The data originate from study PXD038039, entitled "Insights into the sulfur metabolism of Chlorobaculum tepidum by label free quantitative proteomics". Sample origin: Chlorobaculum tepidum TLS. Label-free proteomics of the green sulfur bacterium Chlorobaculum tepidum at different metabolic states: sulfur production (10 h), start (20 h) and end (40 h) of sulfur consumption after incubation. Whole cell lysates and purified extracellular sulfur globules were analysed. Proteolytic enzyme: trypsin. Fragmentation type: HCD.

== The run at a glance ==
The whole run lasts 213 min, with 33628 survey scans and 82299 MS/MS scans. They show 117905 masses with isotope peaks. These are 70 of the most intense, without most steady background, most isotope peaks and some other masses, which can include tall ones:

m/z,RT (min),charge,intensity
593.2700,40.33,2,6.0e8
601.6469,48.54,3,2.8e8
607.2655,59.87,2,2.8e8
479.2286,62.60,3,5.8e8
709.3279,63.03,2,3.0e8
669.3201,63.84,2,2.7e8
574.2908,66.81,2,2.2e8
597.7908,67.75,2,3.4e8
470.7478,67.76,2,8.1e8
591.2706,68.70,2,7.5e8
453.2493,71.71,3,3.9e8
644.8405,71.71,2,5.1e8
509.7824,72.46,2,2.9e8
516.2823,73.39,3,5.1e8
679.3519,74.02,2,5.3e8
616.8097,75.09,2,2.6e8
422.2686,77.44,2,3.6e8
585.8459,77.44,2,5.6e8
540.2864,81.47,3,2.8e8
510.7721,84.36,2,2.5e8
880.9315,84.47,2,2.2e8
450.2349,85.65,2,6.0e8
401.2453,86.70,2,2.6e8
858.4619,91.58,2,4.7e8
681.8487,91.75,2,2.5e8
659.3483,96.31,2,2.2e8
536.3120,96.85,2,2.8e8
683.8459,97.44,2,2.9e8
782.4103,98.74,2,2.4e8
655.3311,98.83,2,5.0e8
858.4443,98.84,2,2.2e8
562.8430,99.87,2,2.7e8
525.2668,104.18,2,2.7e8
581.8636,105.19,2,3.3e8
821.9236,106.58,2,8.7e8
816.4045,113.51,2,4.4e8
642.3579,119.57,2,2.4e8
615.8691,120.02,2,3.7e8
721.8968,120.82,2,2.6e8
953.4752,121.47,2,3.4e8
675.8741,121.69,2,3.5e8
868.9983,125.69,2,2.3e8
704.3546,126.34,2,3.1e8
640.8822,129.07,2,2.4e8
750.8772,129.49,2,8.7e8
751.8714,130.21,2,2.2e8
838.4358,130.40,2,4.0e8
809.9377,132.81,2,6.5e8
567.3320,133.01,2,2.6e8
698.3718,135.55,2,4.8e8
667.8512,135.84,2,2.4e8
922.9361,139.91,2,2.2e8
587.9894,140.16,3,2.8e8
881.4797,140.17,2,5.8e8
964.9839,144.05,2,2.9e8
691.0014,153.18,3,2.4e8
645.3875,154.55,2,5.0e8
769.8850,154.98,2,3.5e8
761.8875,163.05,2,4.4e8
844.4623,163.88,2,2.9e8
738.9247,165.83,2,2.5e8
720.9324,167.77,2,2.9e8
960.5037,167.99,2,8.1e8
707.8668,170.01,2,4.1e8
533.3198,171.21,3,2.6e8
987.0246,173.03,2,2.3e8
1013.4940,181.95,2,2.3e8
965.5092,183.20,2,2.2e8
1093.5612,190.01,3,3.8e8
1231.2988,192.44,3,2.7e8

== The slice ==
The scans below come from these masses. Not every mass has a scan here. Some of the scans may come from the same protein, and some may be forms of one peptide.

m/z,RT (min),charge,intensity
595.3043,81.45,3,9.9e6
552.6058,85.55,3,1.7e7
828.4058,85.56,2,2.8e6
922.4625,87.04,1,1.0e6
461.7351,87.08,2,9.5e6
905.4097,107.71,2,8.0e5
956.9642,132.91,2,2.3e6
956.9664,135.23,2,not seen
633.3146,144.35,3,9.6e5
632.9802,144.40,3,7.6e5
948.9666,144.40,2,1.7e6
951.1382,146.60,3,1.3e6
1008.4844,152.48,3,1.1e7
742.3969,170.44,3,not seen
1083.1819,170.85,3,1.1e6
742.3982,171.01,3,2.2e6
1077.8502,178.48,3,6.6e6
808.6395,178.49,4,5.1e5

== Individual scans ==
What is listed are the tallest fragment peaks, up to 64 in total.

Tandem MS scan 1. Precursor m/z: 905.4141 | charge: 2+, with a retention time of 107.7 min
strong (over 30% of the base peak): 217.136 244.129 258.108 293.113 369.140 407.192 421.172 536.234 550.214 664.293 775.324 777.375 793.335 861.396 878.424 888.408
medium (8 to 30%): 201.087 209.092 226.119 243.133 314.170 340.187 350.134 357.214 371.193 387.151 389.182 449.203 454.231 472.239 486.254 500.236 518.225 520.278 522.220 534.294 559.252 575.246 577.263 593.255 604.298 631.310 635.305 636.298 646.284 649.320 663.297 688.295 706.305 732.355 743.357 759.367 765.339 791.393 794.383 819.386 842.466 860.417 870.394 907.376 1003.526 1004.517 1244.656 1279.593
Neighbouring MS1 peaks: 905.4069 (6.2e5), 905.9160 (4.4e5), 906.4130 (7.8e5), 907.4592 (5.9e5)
Proposed peptide: unassigned

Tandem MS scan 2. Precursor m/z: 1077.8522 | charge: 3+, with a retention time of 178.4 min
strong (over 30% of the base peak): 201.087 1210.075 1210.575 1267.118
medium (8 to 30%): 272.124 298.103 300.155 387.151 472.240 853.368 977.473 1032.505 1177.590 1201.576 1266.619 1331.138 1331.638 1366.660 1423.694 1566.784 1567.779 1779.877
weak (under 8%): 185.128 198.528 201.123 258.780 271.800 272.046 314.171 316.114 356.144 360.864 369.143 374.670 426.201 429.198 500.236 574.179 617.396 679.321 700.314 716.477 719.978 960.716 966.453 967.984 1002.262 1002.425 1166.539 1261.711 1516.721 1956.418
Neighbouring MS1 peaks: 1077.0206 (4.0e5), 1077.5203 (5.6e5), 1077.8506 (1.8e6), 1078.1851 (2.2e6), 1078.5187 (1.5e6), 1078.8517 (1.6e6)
Proposed peptide: AEADIAELPEEERPDFLESLGLEMSGLDR, good
Protein: Ribosome-binding ATPase YchF (ychF, Q8KFN7)
Identified fragments:
201.087 b2
272.124 b3
298.103 int. EAD-H2O
300.155 int. ADI
314.171 int. IAE
316.114 int. EAD
356.144 int. PEE
369.143 b4-H2O
387.151 b4
429.198 int. EADI
472.240 a5
500.236 b5
700.314 b7
967.984 y17++
977.473 y9
1032.505 y18++
1177.590 y11
1210.075 y21++
1210.575 y21++ isotope
1266.619 y22++
1331.138 y23++
1331.638 y23++ isotope
1366.660 y24++
1566.784 y14
1567.779 y14 isotope

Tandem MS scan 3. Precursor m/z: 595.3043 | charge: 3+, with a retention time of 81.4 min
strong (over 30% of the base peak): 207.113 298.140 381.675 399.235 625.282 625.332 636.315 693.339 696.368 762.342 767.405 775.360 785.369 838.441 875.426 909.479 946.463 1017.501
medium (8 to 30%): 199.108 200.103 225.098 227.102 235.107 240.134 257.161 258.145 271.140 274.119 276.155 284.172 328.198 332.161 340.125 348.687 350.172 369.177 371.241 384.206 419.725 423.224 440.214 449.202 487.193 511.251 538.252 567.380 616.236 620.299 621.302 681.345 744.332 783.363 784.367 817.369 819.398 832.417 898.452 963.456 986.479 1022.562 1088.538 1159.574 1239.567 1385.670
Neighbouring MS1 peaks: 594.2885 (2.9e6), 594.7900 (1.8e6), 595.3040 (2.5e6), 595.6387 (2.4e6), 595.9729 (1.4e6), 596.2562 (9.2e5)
Proposed peptide: KGAAAPEAAAAIHSDFEK, firm
Protein: Ribosome-binding ATPase YchF (ychF, Q8KFN7)
Identified fragments:
199.108 int. PE-CO
200.103 int. GAA
225.098 int. HS
227.102 int. PE
240.134 b3-NH3
257.161 b3
258.145 y2-H2O
271.140 int. GAAA
276.155 y2
298.140 int. APE
328.198 b4
340.125 int. HSD
348.687 b8++
369.177 int. AAPE
371.241 a5
381.675 y6++
384.206 b9++
399.235 b5
419.725 b10++
423.224 y3
440.214 int. PEAAA
487.193 int. HSDF
511.251 int. PEAAAA
538.252 y4
625.282 y5
625.332 b7
681.345 b15++
693.339 y13++
696.368 b8
744.332 y6-H2O
762.342 y6
767.405 b9
819.398 b17++
838.441 b10
875.426 y7
909.479 b11
946.463 y8
1017.501 y9
1022.562 b12
1088.538 y10
1159.574 y11
1385.670 y13

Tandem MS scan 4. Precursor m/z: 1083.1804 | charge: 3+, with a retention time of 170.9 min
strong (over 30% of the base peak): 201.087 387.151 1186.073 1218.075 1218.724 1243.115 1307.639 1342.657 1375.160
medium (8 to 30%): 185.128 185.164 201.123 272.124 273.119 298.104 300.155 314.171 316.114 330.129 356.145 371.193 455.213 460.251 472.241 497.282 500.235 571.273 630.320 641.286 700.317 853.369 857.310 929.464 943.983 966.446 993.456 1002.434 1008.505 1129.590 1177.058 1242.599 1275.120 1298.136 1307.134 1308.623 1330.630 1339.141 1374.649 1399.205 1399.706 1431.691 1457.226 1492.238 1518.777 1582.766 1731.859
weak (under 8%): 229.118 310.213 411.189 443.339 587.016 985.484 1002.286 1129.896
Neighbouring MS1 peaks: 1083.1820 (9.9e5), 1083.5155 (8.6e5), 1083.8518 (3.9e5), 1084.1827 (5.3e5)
Compared with scan 2, the neutral mass is about 15.98 Da heavier. The peaks in common include scan 2's b2, b3, b4, b5 and b7. Shifted by that mass, divided by the ion's charge: that scan's y14 to 1582.766, y21++ to 1218.075, y23++ to 1339.141, y24++ to 1374.649.
Proposed peptide: AEADIAELPEEERPDFLESLGLEM[Oxidation]SGLDR, good
Protein: Ribosome-binding ATPase YchF (ychF, Q8KFN7)
Identified fragments:
201.087 b2
272.124 b3
273.119 y2-NH3
298.104 int. EAD-H2O
300.155 int. ADI
314.171 int. IAE
316.114 int. EAD
356.145 int. PEE
371.193 int. ADIA
387.151 b4
460.251 y4
472.241 a5
500.235 b5
571.273 b6
630.320 y6-CH4SO
641.286 int. PEEER
700.317 b7
929.464 y9-CH4SO
1129.590 y11-CH4SO
1186.073 y21-CH4SO++
1218.075 y21++
1307.134 y23-CH4SO++
1307.639 y23-CH4SO++ isotope
1330.630 y23-NH3++
1339.141 y23++
1342.657 y24-CH4SO++
1374.649 y24++
1375.160 y24++ isotope
1518.777 y14-CH4SO
1582.766 y14

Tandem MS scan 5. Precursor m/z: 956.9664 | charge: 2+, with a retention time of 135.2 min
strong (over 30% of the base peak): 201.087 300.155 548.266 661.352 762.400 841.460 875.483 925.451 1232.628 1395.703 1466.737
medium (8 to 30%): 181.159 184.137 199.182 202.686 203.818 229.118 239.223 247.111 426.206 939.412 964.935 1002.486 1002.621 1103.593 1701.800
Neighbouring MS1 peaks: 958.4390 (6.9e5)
Proposed peptide: AEVM[Oxidation]AYEDLITLGSEQK, firm
Protein: Ribosome-binding ATPase YchF (ychF, Q8KFN7)
Identified fragments:
201.087 b2
229.118 int. EV
247.111 int. VM[Oxidation]
300.155 b3
548.266 y5
661.352 y6
762.400 y7
875.483 y8
1103.593 y10
1232.628 y11
1395.703 y12
1466.737 y13

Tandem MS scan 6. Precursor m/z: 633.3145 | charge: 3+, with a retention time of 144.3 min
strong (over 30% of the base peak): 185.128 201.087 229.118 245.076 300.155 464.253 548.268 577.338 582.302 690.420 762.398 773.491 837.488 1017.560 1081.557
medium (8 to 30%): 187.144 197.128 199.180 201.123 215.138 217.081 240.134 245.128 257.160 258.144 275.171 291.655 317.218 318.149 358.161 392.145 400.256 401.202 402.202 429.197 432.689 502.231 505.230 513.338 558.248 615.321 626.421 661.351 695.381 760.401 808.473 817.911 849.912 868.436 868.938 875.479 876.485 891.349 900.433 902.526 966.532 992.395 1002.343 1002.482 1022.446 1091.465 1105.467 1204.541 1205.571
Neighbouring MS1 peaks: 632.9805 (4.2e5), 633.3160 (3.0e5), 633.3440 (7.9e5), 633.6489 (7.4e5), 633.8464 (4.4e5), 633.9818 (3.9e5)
Proposed peptide: AEVMAYEDLITLGSEQK via the M+1 peak, firm
Protein: Ribosome-binding ATPase YchF (ychF, Q8KFN7)
Identified fragments:
201.087 b2
257.160 y2-H2O
258.144 y2-NH3
275.171 y2
300.155 b3
358.161 int. EDL
502.231 b5
548.268 y5
661.351 y6
762.398 y7
875.479 y8
876.485 y8 isotope
891.349 b8-H2O
1022.446 b9

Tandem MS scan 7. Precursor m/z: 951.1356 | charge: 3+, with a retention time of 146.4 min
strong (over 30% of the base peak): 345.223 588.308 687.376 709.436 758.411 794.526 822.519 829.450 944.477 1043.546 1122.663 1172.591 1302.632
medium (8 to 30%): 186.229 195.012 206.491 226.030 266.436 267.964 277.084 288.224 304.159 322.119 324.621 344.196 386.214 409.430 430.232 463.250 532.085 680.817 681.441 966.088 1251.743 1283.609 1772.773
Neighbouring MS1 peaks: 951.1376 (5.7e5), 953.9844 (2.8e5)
Proposed peptide: none found
Some peaks fit a peptide that may have been co-isolated: ATGRPLIISTGM[Oxidation]STM[Oxidation]EEVDAAVNELGR, 3+, precursor 950.80. Ions: y3 345.223, b4 386.214, y5 588.308, y6 687.376, b7 709.436, y7 758.411, b8 822.519, y8 829.450, y9 944.477, y10 1043.546, y11 1172.591

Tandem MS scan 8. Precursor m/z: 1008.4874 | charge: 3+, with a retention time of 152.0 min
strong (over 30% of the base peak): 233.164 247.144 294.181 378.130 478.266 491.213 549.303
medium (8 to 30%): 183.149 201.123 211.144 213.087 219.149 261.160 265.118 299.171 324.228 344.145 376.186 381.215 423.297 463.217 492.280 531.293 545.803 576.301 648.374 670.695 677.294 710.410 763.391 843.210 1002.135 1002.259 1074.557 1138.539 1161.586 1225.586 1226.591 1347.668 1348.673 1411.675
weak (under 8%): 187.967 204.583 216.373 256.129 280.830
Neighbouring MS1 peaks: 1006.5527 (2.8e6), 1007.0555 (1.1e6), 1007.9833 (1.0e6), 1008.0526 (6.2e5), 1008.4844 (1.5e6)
Proposed peptide: unidentified
Some peaks fit a peptide that may have been co-isolated: LFDDIWSGSQM[Oxidation]AVAPSFK, 2+, precursor 1007.98. Ions: b2 261.160, y2 294.181, b3 376.186, y3 381.215, y4 478.266, b4 491.213, y5 549.303, y6 648.374, y12 1225.586, y13 1411.675

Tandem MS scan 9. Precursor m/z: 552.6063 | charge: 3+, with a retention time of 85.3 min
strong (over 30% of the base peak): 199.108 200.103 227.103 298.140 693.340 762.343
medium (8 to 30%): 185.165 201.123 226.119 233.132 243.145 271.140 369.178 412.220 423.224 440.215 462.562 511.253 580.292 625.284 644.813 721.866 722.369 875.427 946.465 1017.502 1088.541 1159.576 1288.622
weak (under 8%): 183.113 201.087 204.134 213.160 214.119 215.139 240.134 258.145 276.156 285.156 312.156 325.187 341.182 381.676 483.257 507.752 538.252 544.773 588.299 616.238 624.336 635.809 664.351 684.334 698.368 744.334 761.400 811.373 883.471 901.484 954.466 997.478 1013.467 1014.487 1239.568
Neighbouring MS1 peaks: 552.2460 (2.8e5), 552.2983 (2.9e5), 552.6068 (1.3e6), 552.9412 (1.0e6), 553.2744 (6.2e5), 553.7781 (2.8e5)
Against scan 3, the neutral mass is about 128.09 Da lighter. Recurring here: scan 3's y6, y6++, y7, y8, y9, y10, y11 and y13++. Shifted by that mass: that scan's b4 to 200.103 (b3 here), b5 to 271.140 (b4 here).
Proposed peptide: GAAAPEAAAAIHSDFEK, firm
Protein: Ribosome-binding ATPase YchF (ychF, Q8KFN7)
Identified fragments:
199.108 int. PE-CO
200.103 b3
201.087 int. EA
214.119 int. AAA
227.103 int. PE
240.134 int. AAP
243.145 a4
258.145 y2-H2O
271.140 b4
276.156 y2
285.156 int. AAAA
298.140 int. APE
369.178 int. AAPE
381.676 y6++
423.224 y3
440.215 int. PEAAA
511.253 int. PEAAAA
538.252 y4
544.773 y10++
580.292 y11++
625.284 y5
635.809 y12-H2O++
644.813 y12++
684.334 y13-H2O++
693.340 y13++
744.334 y6-H2O
762.343 y6
875.427 y7
946.465 y8
1017.502 y9
1088.541 y10
1159.576 y11
1288.622 y12

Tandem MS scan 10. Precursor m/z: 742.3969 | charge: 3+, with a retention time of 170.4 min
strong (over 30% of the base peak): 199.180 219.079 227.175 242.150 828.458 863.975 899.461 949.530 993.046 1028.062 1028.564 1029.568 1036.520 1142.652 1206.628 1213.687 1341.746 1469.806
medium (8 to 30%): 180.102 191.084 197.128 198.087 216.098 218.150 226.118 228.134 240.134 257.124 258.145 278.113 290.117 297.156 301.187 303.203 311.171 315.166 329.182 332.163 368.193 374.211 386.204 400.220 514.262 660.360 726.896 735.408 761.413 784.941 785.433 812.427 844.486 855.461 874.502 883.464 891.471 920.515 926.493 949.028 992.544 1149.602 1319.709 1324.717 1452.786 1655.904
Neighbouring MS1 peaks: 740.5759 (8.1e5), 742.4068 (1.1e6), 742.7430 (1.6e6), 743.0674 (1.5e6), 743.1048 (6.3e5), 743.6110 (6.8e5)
Proposed peptide: LIM[Oxidation]AAYNLLGLHNYFTAGVK, firm
Protein: Ribosome-binding ATPase YchF (ychF, Q8KFN7)
Identified fragments:
199.180 a2
227.175 b2
228.134 int. AGV
290.117 int. M[Oxidation]AA
303.203 y3
332.163 int. IM[Oxidation]A
374.211 b3
660.360 y12++
855.461 y15++
899.461 y8
1036.520 y9
1149.602 y10
1206.628 y11
1319.709 y12
Probably mixed in: AVASGIASVQQAIGQLRDEIAK, 3+, precursor 742.41. Ions: y2 218.150, b3 242.150, b4 329.182, b5 386.204, y7 844.486, y9 1029.568, y10 1142.652, y11 1213.687, y12 1341.746, y13 1469.806, y15 1655.904

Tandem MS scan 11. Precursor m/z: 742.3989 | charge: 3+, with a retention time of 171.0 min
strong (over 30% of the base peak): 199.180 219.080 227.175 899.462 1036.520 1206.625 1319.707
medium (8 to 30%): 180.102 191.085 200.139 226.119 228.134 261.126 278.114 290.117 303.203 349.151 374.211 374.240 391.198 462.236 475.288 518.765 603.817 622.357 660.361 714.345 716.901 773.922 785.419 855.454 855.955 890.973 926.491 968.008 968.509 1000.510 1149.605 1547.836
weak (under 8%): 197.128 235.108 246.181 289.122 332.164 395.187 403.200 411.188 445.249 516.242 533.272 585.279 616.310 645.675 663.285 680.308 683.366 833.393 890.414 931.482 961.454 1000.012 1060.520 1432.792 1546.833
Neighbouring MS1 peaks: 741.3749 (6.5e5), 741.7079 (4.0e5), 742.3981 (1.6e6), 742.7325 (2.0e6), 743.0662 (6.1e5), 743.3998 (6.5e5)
Same precursor as scan 10. Shared peaks include that scan's y3, y8, y9, y10, y11, y12, y12++ and y15++.
Proposed peptide: LIM[Oxidation]AAYNLLGLHNYFTAGVK, firm
Protein: Ribosome-binding ATPase YchF (ychF, Q8KFN7)
Identified fragments:
191.085 int. M[Oxidation]A-CO
199.180 a2
200.139 int. NL-CO
219.080 int. M[Oxidation]A
227.175 b2
228.134 int. NL
235.108 int. AY
246.181 y2
261.126 int. IM[Oxidation]
278.114 int. YN
290.117 int. M[Oxidation]AA
303.203 y3
332.164 int. IM[Oxidation]A
349.151 int. AYN
374.211 b3
374.240 y4
391.198 int. YNL
403.200 int. IM[Oxidation]AA
445.249 b4
462.236 int. AYNL
475.288 y5
518.765 y9++
603.817 y11++
622.357 y6
660.361 y12++
716.901 y13++
773.922 y14++
785.419 y7
855.454 y15++
855.955 y15++ isotope
890.973 y16++
899.462 y8
968.008 y18-CH4SO++
968.509 y18-CH4SO++ isotope
1000.012 y18++
1000.510 y18++ isotope
1036.520 y9
1149.605 y10
1206.625 y11
1319.707 y12
1432.792 y13
1546.833 y14
1547.836 y14 isotope

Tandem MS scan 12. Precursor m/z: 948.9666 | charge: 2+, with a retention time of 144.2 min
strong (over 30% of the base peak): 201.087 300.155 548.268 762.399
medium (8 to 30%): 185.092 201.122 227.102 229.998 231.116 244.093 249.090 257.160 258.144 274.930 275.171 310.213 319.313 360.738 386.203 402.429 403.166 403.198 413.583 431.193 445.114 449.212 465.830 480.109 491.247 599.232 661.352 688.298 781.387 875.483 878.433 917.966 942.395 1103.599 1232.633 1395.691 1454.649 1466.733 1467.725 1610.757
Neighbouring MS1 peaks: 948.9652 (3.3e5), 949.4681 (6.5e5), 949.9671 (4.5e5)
Compared with scan 5, this peptide measures about 16.00 Da lighter. Shared peaks include that scan's y5, y6, y7, y8, y10, y11, y12 and y13.
Proposed peptide: AEVMAYEDLITLGSEQK, firm
Protein: Ribosome-binding ATPase YchF (ychF, Q8KFN7)
Identified fragments:
201.087 b2
231.116 int. VM
257.160 y2-H2O
258.144 y2-NH3
275.171 y2
300.155 b3
386.203 y3-H2O
403.198 a4
431.193 b4
491.247 y4
548.268 y5
661.352 y6
762.399 y7
875.483 y8
1103.599 y10
1232.633 y11
1395.691 y12
1466.733 y13
1467.725 y13 isotope

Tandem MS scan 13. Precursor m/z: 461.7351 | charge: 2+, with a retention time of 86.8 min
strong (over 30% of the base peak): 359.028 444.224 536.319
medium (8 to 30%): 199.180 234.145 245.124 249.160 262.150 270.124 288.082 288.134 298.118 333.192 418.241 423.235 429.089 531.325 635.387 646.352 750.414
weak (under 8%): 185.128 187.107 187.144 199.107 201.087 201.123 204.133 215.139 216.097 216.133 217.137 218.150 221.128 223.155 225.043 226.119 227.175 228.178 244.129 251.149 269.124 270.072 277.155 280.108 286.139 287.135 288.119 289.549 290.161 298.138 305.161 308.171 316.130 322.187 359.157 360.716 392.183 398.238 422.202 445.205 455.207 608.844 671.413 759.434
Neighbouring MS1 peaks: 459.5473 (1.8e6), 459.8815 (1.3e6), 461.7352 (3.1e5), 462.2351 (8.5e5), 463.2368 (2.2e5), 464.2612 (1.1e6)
Proposed peptide: DGDVITFR, firm
Protein: Ribosome-binding ATPase YchF (ychF, Q8KFN7)
Identified fragments:
270.072 b3-H2O
288.082 b3
305.161 y2-NH3
322.187 y2
423.235 y3
536.319 y4
635.387 y5
750.414 y6
Probably mixed in: YLDIGVSR, 2+, precursor 461.75. Ions: y2 262.150, b2 277.155, b3 392.183, y4 418.241, y5 531.325, y6 646.352, y7 759.434

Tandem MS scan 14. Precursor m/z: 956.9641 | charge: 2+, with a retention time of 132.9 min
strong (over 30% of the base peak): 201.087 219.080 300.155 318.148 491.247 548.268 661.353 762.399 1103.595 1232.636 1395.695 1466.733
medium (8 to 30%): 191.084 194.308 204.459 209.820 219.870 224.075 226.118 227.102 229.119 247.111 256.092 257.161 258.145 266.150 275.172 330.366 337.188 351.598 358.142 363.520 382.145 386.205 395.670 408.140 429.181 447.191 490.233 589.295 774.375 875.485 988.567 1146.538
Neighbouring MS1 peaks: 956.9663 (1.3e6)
Same precursor as scan 5, but 2 min earlier. Shared peaks include scan 5's y5, y6, y7, y8, y10, y11, y12 and y13.
Proposed peptide: AEVM[Oxidation]AYEDLITLGSEQK, firm
Protein: Ribosome-binding ATPase YchF (ychF, Q8KFN7)
Identified fragments:
191.084 int. M[Oxidation]A-CO
201.087 b2
219.080 int. M[Oxidation]A
229.119 int. EV
247.111 int. VM[Oxidation]
257.161 y2-H2O
258.145 y2-NH3
275.172 y2
300.155 b3
318.148 int. VM[Oxidation]A
382.145 int. M[Oxidation]AY
386.205 y3-H2O
408.140 int. YED
429.181 b4-H2O
447.191 b4
491.247 y4
548.268 y5
661.353 y6
762.399 y7
875.485 y8
988.567 y9
1103.595 y10
1232.636 y11
1395.695 y12
1466.733 y13

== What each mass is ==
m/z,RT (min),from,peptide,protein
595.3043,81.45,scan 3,KGAAAPEAAAAIHSDFEK,ychF
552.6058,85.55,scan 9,GAAAPEAAAAIHSDFEK,ychF
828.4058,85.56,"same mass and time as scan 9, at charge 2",GAAAPEAAAAIHSDFEK,ychF
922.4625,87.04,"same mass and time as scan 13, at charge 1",DGDVITFR,ychF
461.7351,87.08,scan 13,DGDVITFR,ychF
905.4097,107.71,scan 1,not assigned,-
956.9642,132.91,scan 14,AEVM[Oxidation]AYEDLITLGSEQK,ychF
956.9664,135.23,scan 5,AEVM[Oxidation]AYEDLITLGSEQK,ychF
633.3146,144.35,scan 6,AEVMAYEDLITLGSEQK via the M+1 peak,ychF
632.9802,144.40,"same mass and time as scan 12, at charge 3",AEVMAYEDLITLGSEQK,ychF
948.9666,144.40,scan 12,AEVMAYEDLITLGSEQK,ychF
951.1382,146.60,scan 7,not assigned,-
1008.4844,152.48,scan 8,not assigned,-
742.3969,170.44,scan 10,LIM[Oxidation]AAYNLLGLHNYFTAGVK,ychF
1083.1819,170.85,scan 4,AEADIAELPEEERPDFLESLGLEM[Oxidation]SGLDR,ychF
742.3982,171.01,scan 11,LIM[Oxidation]AAYNLLGLHNYFTAGVK,ychF
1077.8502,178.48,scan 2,AEADIAELPEEERPDFLESLGLEMSGLDR,ychF
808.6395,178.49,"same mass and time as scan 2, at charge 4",AEADIAELPEEERPDFLESLGLEMSGLDR,ychF

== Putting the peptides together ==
- Scans 2, 3, 4, 5, 6, 9, 10, 11, 12, 13 and 14: 6 peptides of Ribosome-binding ATPase YchF (ychF, Q8KFN7). These scans cover residues 240-288, 297-314, 319-335 and 353-360 of its 363 residues.